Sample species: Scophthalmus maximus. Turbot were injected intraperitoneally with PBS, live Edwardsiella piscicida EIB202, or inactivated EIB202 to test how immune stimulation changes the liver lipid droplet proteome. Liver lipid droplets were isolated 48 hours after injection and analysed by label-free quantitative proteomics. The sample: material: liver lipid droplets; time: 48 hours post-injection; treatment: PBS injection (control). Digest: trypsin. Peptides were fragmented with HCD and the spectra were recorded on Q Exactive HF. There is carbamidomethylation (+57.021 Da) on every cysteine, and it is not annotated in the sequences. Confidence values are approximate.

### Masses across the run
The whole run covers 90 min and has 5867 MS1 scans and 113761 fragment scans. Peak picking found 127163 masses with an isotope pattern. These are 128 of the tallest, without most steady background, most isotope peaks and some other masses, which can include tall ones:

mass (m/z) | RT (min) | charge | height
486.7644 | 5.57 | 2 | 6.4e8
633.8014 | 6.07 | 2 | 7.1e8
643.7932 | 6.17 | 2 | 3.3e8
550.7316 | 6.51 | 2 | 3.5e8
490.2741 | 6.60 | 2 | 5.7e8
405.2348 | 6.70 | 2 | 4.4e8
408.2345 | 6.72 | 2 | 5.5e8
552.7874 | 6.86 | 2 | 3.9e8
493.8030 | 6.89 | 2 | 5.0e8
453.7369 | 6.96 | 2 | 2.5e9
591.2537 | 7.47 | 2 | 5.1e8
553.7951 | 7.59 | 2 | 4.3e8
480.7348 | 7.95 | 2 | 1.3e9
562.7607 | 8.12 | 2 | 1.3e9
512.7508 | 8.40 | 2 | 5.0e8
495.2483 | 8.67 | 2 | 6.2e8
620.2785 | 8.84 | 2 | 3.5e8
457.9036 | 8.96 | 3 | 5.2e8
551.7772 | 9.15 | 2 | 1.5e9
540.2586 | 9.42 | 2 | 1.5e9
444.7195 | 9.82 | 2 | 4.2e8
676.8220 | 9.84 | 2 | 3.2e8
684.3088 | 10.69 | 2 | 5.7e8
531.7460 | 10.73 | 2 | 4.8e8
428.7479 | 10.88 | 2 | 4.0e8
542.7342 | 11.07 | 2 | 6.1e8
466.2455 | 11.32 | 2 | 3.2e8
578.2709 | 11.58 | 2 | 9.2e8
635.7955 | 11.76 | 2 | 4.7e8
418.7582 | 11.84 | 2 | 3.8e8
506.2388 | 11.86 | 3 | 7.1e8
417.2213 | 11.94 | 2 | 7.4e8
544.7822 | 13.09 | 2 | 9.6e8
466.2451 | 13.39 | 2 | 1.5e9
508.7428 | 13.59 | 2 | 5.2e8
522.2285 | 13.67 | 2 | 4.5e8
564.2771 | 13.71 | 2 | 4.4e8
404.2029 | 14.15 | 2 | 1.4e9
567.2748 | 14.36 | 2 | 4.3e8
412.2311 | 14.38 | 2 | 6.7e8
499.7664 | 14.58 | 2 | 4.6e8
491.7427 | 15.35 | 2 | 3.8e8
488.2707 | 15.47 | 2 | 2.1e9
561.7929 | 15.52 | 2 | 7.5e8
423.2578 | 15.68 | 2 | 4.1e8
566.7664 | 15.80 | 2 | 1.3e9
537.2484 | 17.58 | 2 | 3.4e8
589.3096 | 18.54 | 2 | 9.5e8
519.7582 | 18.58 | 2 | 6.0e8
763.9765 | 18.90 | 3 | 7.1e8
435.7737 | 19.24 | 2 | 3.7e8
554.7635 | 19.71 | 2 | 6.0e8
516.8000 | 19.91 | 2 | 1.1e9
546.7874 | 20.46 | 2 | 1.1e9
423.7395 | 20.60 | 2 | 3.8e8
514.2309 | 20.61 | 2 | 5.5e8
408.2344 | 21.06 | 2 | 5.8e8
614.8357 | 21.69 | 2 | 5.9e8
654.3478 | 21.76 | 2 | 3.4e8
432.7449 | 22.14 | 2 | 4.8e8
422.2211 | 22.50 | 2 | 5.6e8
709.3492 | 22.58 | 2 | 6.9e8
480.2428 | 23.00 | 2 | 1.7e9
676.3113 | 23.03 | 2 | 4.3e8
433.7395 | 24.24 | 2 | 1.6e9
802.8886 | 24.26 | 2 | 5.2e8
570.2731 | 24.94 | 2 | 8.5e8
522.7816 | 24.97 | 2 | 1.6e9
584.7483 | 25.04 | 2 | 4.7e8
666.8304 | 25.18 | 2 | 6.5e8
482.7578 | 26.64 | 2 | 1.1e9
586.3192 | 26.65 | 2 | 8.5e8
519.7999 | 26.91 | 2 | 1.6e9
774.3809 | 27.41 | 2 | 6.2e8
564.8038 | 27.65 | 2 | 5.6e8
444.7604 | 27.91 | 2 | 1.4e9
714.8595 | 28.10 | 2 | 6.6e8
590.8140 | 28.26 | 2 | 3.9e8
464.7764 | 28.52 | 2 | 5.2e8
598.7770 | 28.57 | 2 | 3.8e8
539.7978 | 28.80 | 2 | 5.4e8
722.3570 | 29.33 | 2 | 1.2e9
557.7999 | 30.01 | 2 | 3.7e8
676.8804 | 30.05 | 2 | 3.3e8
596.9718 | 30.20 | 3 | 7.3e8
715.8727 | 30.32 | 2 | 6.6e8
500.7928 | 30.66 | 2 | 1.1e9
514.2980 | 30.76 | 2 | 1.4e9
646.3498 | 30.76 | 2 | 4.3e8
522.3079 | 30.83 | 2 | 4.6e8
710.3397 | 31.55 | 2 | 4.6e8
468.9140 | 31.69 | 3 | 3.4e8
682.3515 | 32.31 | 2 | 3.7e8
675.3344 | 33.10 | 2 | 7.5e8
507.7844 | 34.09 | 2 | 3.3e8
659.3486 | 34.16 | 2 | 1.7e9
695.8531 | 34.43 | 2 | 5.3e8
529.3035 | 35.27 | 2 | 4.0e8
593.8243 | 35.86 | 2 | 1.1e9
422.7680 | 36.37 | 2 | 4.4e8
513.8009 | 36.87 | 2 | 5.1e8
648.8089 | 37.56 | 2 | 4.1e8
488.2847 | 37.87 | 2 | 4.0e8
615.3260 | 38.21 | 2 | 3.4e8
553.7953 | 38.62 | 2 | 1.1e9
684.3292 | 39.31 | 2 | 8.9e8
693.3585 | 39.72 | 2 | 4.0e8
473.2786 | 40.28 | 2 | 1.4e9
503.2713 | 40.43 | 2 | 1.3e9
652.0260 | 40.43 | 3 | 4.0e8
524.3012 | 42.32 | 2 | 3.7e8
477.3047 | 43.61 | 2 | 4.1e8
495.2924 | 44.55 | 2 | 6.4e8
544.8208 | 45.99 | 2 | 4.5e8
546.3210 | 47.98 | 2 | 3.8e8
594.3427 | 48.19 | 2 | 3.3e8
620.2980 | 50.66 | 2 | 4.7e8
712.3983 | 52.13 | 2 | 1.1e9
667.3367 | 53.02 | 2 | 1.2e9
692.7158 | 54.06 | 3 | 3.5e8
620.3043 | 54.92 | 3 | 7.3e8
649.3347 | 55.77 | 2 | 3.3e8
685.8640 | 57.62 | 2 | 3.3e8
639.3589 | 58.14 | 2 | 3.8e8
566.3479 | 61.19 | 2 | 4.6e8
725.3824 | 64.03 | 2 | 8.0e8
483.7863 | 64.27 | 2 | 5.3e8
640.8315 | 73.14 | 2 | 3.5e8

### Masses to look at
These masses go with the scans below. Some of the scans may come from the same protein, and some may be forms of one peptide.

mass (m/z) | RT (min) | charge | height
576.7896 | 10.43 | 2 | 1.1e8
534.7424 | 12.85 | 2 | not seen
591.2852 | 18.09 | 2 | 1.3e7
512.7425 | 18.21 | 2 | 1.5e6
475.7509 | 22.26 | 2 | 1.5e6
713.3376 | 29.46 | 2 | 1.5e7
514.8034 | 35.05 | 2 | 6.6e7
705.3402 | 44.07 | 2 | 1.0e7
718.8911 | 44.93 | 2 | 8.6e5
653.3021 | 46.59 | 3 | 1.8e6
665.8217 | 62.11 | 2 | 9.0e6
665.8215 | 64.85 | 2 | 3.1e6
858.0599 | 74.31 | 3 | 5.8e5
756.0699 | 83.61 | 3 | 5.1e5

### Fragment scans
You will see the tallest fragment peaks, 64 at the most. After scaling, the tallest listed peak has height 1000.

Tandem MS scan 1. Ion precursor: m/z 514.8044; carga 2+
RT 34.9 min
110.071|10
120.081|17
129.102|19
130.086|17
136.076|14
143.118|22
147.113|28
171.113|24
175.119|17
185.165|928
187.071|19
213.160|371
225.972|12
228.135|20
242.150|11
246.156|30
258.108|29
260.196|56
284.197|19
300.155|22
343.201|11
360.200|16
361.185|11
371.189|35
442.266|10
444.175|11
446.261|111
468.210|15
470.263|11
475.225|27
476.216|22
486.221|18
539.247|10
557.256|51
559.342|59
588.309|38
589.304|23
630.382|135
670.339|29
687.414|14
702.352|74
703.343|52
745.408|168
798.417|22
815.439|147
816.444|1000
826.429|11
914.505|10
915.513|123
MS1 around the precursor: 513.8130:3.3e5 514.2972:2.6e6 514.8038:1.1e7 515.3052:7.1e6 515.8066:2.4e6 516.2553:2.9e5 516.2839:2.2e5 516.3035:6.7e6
Annotation:
* 147.11 = y1
* 260.20 = y2
* 446.26 = y4
* 559.34 = y5
* 630.38 = y6
* 745.41 = y7
* 816.44 = y8
* 915.51 = y9
* 213.16 = b2
* 284.20 = b3
* 470.26 = b5
* 129.10 = y1-H2O
* 130.09 = y1-NH3
* 185.17 = a2
* 442.27 = a5
* 143.12 = internal VA-CO
* 171.11 = internal VA
* 187.07 = internal AD
* 242.15 = internal AIG
* 258.11 = internal ADA
* 300.16 = internal DAI
* 371.19 = internal ADAI
Ranking: {"LVADAIGELK": "99%"}
Protein: Malate dehydrogenase (F2P81_001675, A0A2U9AZG3)

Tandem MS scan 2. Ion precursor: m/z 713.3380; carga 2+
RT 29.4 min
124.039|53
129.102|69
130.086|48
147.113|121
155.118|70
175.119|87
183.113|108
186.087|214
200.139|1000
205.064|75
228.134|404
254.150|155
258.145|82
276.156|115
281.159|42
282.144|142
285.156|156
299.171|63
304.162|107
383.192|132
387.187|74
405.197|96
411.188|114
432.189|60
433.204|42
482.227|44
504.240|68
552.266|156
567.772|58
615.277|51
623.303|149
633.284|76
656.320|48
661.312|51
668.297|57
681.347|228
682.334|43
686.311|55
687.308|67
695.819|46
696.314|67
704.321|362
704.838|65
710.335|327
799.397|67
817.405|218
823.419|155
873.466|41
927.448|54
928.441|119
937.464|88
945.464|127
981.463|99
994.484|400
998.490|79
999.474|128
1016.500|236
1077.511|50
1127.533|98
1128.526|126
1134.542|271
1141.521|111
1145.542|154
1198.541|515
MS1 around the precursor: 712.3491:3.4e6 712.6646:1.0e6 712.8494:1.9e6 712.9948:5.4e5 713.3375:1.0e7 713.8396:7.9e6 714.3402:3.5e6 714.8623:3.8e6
Annotation:
* 147.11 = y1
* 276.16 = y2
* 405.20 = y3
* 552.27 = y4
* 623.30 = y5
* 710.34 = y6
* 823.42 = y7
* 937.46 = y8
* 994.48 = y9
* 1141.52 = y10
* 1198.54 = y11
* 656.32 = y12++
* 228.13 = b2
* 285.16 = b3
* 432.19 = b4
* 129.10 = y1-H2O
* 130.09 = y1-NH3
* 258.15 = y2-H2O
* 387.19 = y3-H2O
* 1134.54 = y11-CH4SO
* 200.14 = a2
* 205.06 = internal GM[Oxidation]
Ranking: {"NLGM[Oxidation]GNLSAFEEK": "99%"}
Protein: Malate dehydrogenase (F2P81_001675, A0A2U9AZG3)

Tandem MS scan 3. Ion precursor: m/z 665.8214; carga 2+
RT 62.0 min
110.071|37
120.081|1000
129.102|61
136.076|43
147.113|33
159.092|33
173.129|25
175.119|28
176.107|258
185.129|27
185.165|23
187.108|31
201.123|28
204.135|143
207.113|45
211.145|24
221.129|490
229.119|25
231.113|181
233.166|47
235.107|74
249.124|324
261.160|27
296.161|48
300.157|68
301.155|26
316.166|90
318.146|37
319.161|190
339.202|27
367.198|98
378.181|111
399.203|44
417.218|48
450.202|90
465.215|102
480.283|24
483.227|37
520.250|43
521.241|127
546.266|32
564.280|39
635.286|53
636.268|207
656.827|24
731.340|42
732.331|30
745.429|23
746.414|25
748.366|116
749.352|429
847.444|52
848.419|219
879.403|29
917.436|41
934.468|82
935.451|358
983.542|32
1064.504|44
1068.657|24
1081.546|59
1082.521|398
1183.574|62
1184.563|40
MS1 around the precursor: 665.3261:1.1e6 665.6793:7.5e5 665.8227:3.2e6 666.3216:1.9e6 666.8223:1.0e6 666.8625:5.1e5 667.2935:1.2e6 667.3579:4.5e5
Annotation:
* 147.11 = y1
* 204.14 = y2
* 319.16 = y3
* 450.20 = y4
* 521.24 = y5
* 636.27 = y6
* 749.35 = y7
* 848.42 = y8
* 935.45 = y9
* 1082.52 = y10
* 1183.57 = y11
* 249.12 = b2
* 483.23 = b4
* 129.10 = y1-H2O
* 187.11 = y2-NH3
* 731.34 = y7-H2O
* 732.33 = y7-NH3
* 917.44 = y9-H2O
* 1064.50 = y10-H2O
* 231.11 = b2-H2O
* 378.18 = b3-H2O
* 465.22 = b4-H2O
* 564.28 = b5-H2O
* 221.13 = a2
* 201.12 = internal LD-CO
* 207.11 = internal FS-CO
* 229.12 = internal LD
* 235.11 = internal FS
* 300.16 = internal LDA
* 120.08 = imm(F)
Ranking: {"FTFSVLDAMN[Deamidated]GK": "99%"}
Protein: Malate dehydrogenase (F2P81_001675, A0A2U9AZG3)

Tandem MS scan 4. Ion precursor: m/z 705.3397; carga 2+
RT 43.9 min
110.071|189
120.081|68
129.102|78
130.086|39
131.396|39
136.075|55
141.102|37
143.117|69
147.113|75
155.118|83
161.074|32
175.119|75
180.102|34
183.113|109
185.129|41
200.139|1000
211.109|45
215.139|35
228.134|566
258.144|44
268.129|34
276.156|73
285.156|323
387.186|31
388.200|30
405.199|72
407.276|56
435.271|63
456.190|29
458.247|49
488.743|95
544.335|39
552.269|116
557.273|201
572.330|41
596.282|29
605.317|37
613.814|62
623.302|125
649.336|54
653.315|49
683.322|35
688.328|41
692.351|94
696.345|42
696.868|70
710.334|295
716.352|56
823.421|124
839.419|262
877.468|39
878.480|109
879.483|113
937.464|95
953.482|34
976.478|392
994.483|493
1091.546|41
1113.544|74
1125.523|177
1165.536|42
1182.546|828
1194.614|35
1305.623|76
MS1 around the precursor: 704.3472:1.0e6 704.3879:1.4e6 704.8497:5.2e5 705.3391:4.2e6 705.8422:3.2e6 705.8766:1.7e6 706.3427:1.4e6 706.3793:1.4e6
Compared with scan 2, the neutral mass is about 16.00 Da lighter. The peaks in common include scan 2's y2, y3, y4, y5, y6, y7, y8 and y9. Shifted by that mass: scan 2's y10 to 1125.52, y11 to 1182.55.
Annotation:
* 147.11 = y1
* 276.16 = y2
* 405.20 = y3
* 552.27 = y4
* 623.30 = y5
* 710.33 = y6
* 823.42 = y7
* 937.46 = y8
* 994.48 = y9
* 1125.52 = y10
* 1182.55 = y11
* 228.13 = b2
* 285.16 = b3
* 129.10 = y1-H2O
* 130.09 = y1-NH3
* 258.14 = y2-H2O
* 387.19 = y3-H2O
* 976.48 = y9-H2O
* 488.74 = y9-H2O++
* 211.11 = b2-NH3
* 268.13 = b3-NH3
* 456.19 = b5-NH3
* 683.32 = b7-NH3
* 200.14 = a2
* 120.08 = imm(F)
Ranking: {"NLGMGNLSAFEEK": "99%"}
Protein: Malate dehydrogenase (F2P81_001675, A0A2U9AZG3)

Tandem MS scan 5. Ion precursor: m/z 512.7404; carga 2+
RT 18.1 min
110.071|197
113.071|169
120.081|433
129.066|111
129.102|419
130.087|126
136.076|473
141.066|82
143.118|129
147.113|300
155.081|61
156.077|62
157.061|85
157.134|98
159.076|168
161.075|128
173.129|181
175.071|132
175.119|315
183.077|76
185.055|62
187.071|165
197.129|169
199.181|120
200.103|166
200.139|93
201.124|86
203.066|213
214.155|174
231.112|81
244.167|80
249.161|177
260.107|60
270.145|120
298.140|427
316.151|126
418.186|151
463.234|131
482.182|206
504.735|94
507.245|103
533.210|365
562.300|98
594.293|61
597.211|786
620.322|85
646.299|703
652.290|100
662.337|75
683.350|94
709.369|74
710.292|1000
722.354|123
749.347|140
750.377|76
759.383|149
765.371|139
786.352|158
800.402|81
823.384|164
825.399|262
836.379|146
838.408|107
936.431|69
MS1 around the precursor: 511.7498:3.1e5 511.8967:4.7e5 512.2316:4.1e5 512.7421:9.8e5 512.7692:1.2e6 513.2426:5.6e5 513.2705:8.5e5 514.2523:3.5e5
Annotation:
* 147.11 = y1
* 463.23 = y4
* 562.30 = y5
* 709.37 = y6
* 838.41 = y7
* 187.07 = b2
* 129.10 = y1-H2O
* 130.09 = y1-NH3
* 159.08 = a2
* 120.08 = imm(F)
Ranking: {"GEEFVANMK": "90%"}
Protein: Malate dehydrogenase (F2P81_001675, A0A2U9AZG3)

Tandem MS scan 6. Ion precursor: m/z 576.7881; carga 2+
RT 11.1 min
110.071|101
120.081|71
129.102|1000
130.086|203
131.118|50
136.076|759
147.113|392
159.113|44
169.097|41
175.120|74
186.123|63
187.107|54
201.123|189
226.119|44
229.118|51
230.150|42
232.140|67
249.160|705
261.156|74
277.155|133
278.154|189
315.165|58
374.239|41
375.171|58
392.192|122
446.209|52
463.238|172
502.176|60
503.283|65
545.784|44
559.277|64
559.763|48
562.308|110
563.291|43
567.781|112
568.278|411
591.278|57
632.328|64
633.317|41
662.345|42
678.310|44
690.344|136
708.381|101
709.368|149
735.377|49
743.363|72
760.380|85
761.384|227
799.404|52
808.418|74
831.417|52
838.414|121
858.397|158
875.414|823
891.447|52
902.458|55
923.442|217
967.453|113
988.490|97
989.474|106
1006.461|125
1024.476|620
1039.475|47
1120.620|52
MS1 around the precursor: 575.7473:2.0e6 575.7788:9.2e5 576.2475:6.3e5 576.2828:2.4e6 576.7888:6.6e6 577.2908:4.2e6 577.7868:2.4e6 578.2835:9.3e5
Compared with scan 5, the neutral mass is about 128.10 Da heavier. Shared peaks include scan 5's y1, y4, y5, y6 and y7. Moved by the same mass: scan 5's b2 to 315.17 (b3 here).
Annotation:
* 147.11 = y1
* 278.15 = y2
* 392.19 = y3
* 463.24 = y4
* 562.31 = y5
* 709.37 = y6
* 838.41 = y7
* 967.45 = y8
* 1024.48 = y9
* 186.12 = b2
* 315.17 = b3
* 591.28 = b5
* 690.34 = b6
* 761.38 = b7
* 875.41 = b8
* 1006.46 = b9
* 129.10 = y1-H2O
* 130.09 = y1-NH3
* 375.17 = y3-NH3
* 446.21 = y4-NH3
* 169.10 = b2-NH3
* 743.36 = b7-H2O
* 858.40 = b8-NH3
* 662.35 = a6
* 567.78 = parent-H2O++
* 568.28 = parent-NH3++
* 120.08 = imm(F)
Ranking: {"KGEEFVANMK": "99%"}
Protein: Malate dehydrogenase (F2P81_001675, A0A2U9AZG3)
Probable co-eluting peptide: YIDQEELNK (2+, m/z 576.28): y2 261.16, b2 277.16, y3 374.24, y4 503.28, y5 632.33, y6 760.38, y8 988.49

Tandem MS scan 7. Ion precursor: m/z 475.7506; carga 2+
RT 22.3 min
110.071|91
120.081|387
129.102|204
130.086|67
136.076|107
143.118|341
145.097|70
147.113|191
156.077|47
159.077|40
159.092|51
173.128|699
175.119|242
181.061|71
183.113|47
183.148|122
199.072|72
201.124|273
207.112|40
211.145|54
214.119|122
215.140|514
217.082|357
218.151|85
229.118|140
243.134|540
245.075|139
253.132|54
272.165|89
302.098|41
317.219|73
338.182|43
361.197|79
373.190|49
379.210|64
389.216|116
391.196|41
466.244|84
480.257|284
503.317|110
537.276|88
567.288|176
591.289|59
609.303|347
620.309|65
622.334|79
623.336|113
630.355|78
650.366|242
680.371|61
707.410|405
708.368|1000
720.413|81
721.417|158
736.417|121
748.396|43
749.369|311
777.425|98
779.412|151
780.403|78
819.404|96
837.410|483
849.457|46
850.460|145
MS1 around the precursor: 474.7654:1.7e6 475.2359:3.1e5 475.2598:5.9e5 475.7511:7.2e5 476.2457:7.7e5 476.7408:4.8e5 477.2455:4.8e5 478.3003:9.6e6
Annotation:
* 175.12 = y1
* 379.21 = y3
* 480.26 = y4
* 609.30 = y5
* 708.37 = y6
* 837.41 = y7
* 243.13 = b2
* 361.20 = y3-H2O
* 591.29 = y5-H2O
* 819.40 = y7-H2O
* 215.14 = a2
* 120.08 = imm(F)
Ranking: {"IEVETGFR": "98%"}
Protein: Mannan-binding lectin serine protease 1 (masp1, A0A8D2ZVP9)

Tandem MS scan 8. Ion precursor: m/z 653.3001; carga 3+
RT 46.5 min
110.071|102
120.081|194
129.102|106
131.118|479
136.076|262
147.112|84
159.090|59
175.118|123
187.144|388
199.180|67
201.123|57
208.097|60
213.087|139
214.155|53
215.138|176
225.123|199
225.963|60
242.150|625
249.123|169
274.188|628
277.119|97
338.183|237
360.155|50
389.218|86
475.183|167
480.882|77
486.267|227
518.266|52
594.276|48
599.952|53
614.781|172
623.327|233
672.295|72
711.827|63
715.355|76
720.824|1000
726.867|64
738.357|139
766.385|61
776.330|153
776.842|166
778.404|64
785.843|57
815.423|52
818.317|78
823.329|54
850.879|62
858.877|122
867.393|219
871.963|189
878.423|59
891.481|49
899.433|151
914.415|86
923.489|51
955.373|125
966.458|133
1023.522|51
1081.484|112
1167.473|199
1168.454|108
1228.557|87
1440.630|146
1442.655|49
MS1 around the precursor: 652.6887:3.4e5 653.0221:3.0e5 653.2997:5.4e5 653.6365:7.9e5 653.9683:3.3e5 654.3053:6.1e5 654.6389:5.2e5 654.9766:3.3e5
Annotation:
* 175.12 = y1
* 274.19 = y2
* 486.27 = y4
* 623.33 = y5
* 738.36 = y6
* 867.39 = y7
* 966.46 = y8
* 1081.48 = y9
* 1228.56 = y10
* 614.78 = y10++
* 672.30 = y11++
* 1440.63 = y12
* 720.82 = y12++
* 858.88 = y14++
* 242.15 = b2
* 389.22 = b3
* 518.27 = b4
* 711.83 = y12-H2O++
* 225.12 = b2-NH3
* 776.33 = b13-H2O++
* 776.84 = b13-NH3++
* 214.16 = a2
* 213.09 = internal PD
* 249.12 = internal FE-CO
* 277.12 = internal FE
* 360.16 = internal PDF
* 475.18 = internal PDFD
* 110.07 = imm(H)
* 120.08 = imm(F)
Ranking: {"LQFEPDFDVEDHPDVR": "99%"}
Protein: Mannan-binding lectin serine protease 1 (masp1, A0A8D2ZVP9)

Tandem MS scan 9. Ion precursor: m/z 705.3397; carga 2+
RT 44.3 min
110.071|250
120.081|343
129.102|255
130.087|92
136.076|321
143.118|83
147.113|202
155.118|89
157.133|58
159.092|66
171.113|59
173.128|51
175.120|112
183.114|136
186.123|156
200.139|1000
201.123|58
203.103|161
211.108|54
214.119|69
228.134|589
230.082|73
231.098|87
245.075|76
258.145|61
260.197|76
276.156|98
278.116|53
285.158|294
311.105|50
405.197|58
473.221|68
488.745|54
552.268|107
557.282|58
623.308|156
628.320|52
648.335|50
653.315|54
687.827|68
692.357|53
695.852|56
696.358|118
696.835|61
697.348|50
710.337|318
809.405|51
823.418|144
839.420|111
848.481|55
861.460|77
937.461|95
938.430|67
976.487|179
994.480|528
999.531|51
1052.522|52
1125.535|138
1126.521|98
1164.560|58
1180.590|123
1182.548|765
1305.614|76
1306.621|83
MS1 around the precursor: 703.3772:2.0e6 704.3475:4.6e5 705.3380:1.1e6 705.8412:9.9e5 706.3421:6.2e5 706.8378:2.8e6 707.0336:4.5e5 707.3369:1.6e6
The same precursor as scan 4 and at about the same time. Recurring here: that scan's y4, y5, y6, y7, y8, y9, y10 and y11.
Annotation:
* 147.11 = y1
* 276.16 = y2
* 405.20 = y3
* 552.27 = y4
* 623.31 = y5
* 710.34 = y6
* 823.42 = y7
* 937.46 = y8
* 994.48 = y9
* 1125.54 = y10
* 1182.55 = y11
* 228.13 = b2
* 285.16 = b3
* 473.22 = b5
* 129.10 = y1-H2O
* 130.09 = y1-NH3
* 258.15 = y2-H2O
* 976.49 = y9-H2O
* 488.75 = y9-H2O++
* 211.11 = b2-NH3
* 200.14 = a2
* 696.84 = parent-NH3++
* 143.12 = internal LG-CO
* 171.11 = internal LG
* 173.13 = internal LS-CO
* 183.11 = internal LS-H2O
* 201.12 = internal LS
* 120.08 = imm(F)
Ranking: {"NLGMGNLSAFEEK": "99%"}
Protein: Malate dehydrogenase (F2P81_001675, A0A2U9AZG3)

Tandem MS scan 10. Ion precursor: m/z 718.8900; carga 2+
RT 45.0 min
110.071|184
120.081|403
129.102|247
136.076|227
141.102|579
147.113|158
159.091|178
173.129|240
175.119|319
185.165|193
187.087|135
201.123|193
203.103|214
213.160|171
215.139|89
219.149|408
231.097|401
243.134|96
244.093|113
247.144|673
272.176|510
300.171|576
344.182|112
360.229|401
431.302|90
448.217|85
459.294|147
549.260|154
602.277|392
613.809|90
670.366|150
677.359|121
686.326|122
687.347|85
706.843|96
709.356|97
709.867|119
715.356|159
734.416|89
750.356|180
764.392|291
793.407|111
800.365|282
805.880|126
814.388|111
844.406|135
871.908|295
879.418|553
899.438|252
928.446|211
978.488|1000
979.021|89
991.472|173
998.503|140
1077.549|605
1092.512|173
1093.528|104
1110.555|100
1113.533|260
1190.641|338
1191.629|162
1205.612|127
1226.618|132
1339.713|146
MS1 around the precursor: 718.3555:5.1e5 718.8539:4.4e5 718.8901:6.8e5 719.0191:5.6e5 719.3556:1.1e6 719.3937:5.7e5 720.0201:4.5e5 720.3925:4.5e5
Annotation:
* 175.12 = y1
* 677.36 = y6
* 764.39 = y7
* 879.42 = y8
* 978.49 = y9
* 1077.55 = y10
* 1190.64 = y11
* 247.14 = b2
* 360.23 = b3
* 459.29 = b4
* 219.15 = a2
* 431.30 = a4
* 120.08 = imm(F)
Ranking: {"FVIVVDSSNTSLR": "99%"}
Protein: Trafficking protein particle complex subunit 2-like protein (TRAPPC2L, A0A2U9BBW4)
Probable co-eluting peptide: LWIDQSGEIDVVNHTTGDR (3+, m/z 719.02): b2 300.17, y4 448.22, y5 549.26, y6 686.33, y7 800.37, y8 899.44, y9 998.50, y10 1113.53, y11 1226.62

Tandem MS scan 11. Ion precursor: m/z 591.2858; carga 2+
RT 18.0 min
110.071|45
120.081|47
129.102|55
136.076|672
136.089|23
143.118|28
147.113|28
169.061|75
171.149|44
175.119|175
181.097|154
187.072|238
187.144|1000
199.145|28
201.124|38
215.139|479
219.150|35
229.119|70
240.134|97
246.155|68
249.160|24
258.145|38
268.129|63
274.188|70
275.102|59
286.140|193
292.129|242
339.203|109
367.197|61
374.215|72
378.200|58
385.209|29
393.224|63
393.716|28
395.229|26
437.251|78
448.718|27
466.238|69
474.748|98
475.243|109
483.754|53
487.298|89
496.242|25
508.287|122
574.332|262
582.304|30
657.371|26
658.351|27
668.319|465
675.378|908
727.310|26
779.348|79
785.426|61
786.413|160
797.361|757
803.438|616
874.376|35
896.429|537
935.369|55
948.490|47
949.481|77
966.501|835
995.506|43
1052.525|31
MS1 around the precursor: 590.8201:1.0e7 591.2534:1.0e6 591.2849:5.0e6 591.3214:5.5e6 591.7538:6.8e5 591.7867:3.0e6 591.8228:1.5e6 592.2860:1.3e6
Annotation:
* 175.12 = y1
* 274.19 = y2
* 437.25 = y3
* 508.29 = y4
* 668.32 = y5
* 797.36 = y6
* 896.43 = y7
* 448.72 = y7++
* 995.51 = y8
* 1052.53 = y9
* 187.07 = b2
* 286.14 = b3
* 385.21 = b4
* 779.35 = y6-H2O
* 169.06 = b2-H2O
* 268.13 = b3-H2O
* 367.20 = b4-H2O
* 496.24 = b5-H2O
* 727.31 = b7-H2O
* 258.15 = a3
* 136.08 = imm(Y)
Ranking: {"EGVVECAYVR": "99%"}
Protein: Malate dehydrogenase (F2P81_001675, A0A2U9AZG3)

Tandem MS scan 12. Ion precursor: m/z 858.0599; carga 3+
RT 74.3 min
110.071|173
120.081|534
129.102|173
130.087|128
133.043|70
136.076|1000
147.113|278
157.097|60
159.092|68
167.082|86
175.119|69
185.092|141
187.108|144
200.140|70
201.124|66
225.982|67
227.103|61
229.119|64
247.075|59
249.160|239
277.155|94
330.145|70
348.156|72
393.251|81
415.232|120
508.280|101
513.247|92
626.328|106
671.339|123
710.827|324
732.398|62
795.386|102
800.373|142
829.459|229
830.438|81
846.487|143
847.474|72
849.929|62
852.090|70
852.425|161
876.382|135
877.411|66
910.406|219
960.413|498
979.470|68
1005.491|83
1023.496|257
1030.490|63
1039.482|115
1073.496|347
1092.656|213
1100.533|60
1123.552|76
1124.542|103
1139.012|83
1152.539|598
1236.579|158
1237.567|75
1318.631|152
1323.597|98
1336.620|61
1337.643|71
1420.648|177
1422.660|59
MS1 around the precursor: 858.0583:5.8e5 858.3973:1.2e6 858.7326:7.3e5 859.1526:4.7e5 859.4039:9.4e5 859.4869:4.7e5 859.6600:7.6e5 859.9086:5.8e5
Annotation:
* 147.11 = y1
* 393.25 = y3
* 508.28 = y4
* 671.34 = y5
* 800.37 = y6
* 960.41 = y7
* 1073.50 = y8
* 1323.60 = y10
* 1420.65 = y11
* 710.83 = y11++
* 277.16 = b2
* 795.39 = b6
* 910.41 = b7
* 1023.50 = b8
* 1152.54 = b9
* 1336.62 = b11
* 129.10 = y1-H2O
* 130.09 = y1-NH3
* 1005.49 = b8-H2O
* 249.16 = a2
* 1124.54 = a9
* 157.10 = internal PS-CO
* 167.08 = internal PS-H2O
* 185.09 = internal PS
* 201.12 = internal DL-CO
* 227.10 = internal EP
* 229.12 = internal DL
* 330.15 = internal PSY-H2O
* 348.16 = internal PSY
* 513.25 = internal HFDL
* 110.07 = imm(H)
* 120.08 = imm(F)
* 133.04 = imm(C(cam))
* 136.08 = imm(Y)
Ranking: {"LYFSHFDLEPSYLCEYDFVK": "99%"}
Protein: Mannan-binding lectin serine protease 1 (masp1, A0A8D2ZVP9)

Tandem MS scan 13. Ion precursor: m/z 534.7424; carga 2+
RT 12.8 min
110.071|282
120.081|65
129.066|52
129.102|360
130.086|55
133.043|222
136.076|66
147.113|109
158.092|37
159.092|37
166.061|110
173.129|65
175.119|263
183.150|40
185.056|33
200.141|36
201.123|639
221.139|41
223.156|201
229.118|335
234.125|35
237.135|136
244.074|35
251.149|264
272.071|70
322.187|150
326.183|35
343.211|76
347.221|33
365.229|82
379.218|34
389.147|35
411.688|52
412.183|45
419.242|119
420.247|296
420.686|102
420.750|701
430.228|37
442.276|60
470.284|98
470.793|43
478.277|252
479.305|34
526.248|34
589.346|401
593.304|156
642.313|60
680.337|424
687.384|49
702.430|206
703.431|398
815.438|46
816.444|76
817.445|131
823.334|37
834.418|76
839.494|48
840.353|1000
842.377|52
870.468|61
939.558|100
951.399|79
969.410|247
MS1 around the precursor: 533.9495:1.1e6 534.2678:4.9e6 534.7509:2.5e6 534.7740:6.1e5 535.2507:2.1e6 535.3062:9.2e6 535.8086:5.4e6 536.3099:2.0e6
Annotation:
* 175.12 = y1
* 322.19 = y2
* 478.28 = y4
* 593.30 = y5
* 680.34 = y6
* 420.69 = y7++
* 969.41 = y8
* 229.12 = b2
* 389.15 = b3
* 158.09 = y1-NH3
* 823.33 = y7-NH3
* 951.40 = y8-H2O
* 201.12 = a2
* 120.08 = imm(F)
* 133.04 = imm(C(cam))
Ranking: {"VECSDGVFR": "99%"}
Protein: Mannan-binding lectin serine protease 1 (masp1, A0A8D2ZVP9)
Probable co-eluting peptide: KVHIFVPAR (2+, m/z 533.83): y3 343.21, b3 365.23, y4 442.28, y5 589.35, y6 702.43, y7 839.49

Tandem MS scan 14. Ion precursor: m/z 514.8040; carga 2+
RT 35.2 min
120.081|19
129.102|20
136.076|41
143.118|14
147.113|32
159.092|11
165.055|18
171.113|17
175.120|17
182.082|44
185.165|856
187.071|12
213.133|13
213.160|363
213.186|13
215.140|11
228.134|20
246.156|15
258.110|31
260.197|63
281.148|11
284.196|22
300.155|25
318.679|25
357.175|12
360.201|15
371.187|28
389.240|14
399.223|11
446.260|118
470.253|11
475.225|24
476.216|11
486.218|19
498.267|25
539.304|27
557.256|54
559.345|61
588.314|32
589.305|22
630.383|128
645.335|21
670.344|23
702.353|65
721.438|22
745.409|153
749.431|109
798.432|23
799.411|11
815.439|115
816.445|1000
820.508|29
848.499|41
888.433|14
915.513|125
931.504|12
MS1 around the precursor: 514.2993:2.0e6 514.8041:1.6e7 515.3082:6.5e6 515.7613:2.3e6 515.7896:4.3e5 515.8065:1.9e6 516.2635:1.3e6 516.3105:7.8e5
The same precursor as scan 1 and at about the same time. Recurring here: scan 1's y1, y2, y4, y5, y6, y7, y8 and y9.
Annotation:
* 147.11 = y1
* 260.20 = y2
* 389.24 = y3
* 446.26 = y4
* 559.35 = y5
* 630.38 = y6
* 745.41 = y7
* 816.45 = y8
* 915.51 = y9
* 213.16 = b2
* 284.20 = b3
* 399.22 = b4
* 129.10 = y1-H2O
* 798.43 = y8-H2O
* 185.17 = a2
* 143.12 = internal VA-CO
* 171.11 = internal VA
* 187.07 = internal AD
* 258.11 = internal ADA
* 300.16 = internal DAI
* 357.18 = internal VADA
Ranking: {"LVADAIGELK": "99%"}
Protein: Malate dehydrogenase (F2P81_001675, A0A2U9AZG3)

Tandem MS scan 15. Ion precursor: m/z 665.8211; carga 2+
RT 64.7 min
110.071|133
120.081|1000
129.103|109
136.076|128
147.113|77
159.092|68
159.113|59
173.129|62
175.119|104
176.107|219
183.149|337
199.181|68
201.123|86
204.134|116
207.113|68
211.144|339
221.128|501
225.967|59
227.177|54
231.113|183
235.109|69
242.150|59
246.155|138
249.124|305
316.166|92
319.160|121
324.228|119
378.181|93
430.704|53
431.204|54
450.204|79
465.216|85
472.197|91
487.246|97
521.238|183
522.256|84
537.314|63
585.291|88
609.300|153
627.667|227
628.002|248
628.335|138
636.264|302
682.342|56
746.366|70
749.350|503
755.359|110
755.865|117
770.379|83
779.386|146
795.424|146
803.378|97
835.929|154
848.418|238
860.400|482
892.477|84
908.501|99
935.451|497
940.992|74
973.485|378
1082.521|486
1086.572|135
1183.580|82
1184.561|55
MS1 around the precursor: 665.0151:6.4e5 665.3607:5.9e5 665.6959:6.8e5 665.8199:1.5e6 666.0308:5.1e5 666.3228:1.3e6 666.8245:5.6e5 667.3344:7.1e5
Same precursor as scan 3, but 3 min later. Recurring here: scan 3's y4, y5, y6, y7, y8, y9, y10 and y11.
Annotation:
* 147.11 = y1
* 204.13 = y2
* 319.16 = y3
* 450.20 = y4
* 521.24 = y5
* 636.26 = y6
* 749.35 = y7
* 848.42 = y8
* 935.45 = y9
* 1082.52 = y10
* 1183.58 = y11
* 249.12 = b2
* 129.10 = y1-H2O
* 231.11 = b2-H2O
* 378.18 = b3-H2O
* 465.22 = b4-H2O
* 221.13 = a2
* 207.11 = internal FS-CO
* 235.11 = internal FS
* 120.08 = imm(F)
Ranking: {"FTFSVLDAMN[Deamidated]GK": "98%"}
Protein: Malate dehydrogenase (F2P81_001675, A0A2U9AZG3)

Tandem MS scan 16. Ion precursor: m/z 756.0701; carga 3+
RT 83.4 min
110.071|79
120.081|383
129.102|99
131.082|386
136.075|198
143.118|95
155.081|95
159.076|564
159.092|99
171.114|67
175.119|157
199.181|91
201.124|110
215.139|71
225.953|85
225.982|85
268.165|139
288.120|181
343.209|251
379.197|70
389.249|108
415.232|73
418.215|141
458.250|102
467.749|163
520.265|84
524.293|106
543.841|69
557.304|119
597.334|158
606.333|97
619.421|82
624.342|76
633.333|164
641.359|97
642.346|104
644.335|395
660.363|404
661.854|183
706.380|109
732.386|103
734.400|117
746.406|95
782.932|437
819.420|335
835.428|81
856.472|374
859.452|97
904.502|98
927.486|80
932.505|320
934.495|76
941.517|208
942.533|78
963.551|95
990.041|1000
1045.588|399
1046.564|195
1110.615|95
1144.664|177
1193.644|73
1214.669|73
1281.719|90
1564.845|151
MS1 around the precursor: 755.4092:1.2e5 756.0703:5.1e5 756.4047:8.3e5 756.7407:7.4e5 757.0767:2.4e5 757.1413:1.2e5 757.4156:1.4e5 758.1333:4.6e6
Annotation:
* 175.12 = y1
* 389.25 = y3
* 732.39 = y6
* 819.42 = y7
* 932.51 = y8
* 1045.59 = y9
* 1144.66 = y10
* 1281.72 = y11
* 641.36 = y11++
* 734.40 = y12++
* 1564.85 = y13
* 782.93 = y13++
* 856.47 = y14++
* 941.52 = y16++
* 990.04 = y17++
* 660.36 = y17+++
* 159.08 = b2
* 288.12 = b3
* 458.25 = y8-NH3++
* 904.50 = y15-NH3++
* 131.08 = a2
* 143.12 = internal GL-CO
* 155.08 = internal PG
* 171.11 = internal GL
* 201.12 = internal LS
* 215.14 = internal LT
* 268.17 = internal PGL
* 415.23 = internal PGLF
* 520.27 = internal PWHV
* 110.07 = imm(H)
* 120.08 = imm(F)
* 159.09 = imm(W)
Ranking: {"SAEPGLFPWHVLLSVEDLTR": "99%"}
Protein: Mannan-binding lectin serine protease 1 (masp1, A0A8D2ZVP9)

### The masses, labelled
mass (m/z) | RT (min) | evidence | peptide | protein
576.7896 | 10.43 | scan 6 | KGEEFVANMK | Malate dehydrogenase (A0A2U9AZG3)
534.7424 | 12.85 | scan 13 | VECSDGVFR | masp1
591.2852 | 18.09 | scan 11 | EGVVECAYVR | Malate dehydrogenase (A0A2U9AZG3)
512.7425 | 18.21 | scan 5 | GEEFVANMK | Malate dehydrogenase (A0A2U9AZG3)
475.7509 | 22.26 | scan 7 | IEVETGFR | masp1
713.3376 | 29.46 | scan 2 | NLGM[Oxidation]GNLSAFEEK | Malate dehydrogenase (A0A2U9AZG3)
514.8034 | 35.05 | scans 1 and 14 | LVADAIGELK | Malate dehydrogenase (A0A2U9AZG3)
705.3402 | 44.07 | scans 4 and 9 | NLGMGNLSAFEEK | Malate dehydrogenase (A0A2U9AZG3)
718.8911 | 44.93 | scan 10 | FVIVVDSSNTSLR | TRAPPC2L
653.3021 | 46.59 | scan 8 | LQFEPDFDVEDHPDVR | masp1
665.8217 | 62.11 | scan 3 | FTFSVLDAMN[Deamidated]GK | Malate dehydrogenase (A0A2U9AZG3)
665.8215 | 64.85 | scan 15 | FTFSVLDAMN[Deamidated]GK | Malate dehydrogenase (A0A2U9AZG3)
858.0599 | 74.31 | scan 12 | LYFSHFDLEPSYLCEYDFVK | masp1
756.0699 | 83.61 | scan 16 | SAEPGLFPWHVLLSVEDLTR | masp1

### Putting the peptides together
- Scans 1, 2, 3, 4, 5, 6, 9, 11, 14 and 15: 6 peptides of Malate dehydrogenase (F2P81_001675, A0A2U9AZG3). These scans cover residues 257-278, 301-323 and 328-337 of its 337 residues.
- Scans 7, 8, 12, 13 and 16: 5 peptides of Mannan-binding lectin serine protease 1 (masp1, A0A8D2ZVP9). These scans cover residues 173-192, 298-306, 331-338, 341-356 and 567-586 of its 790 residues.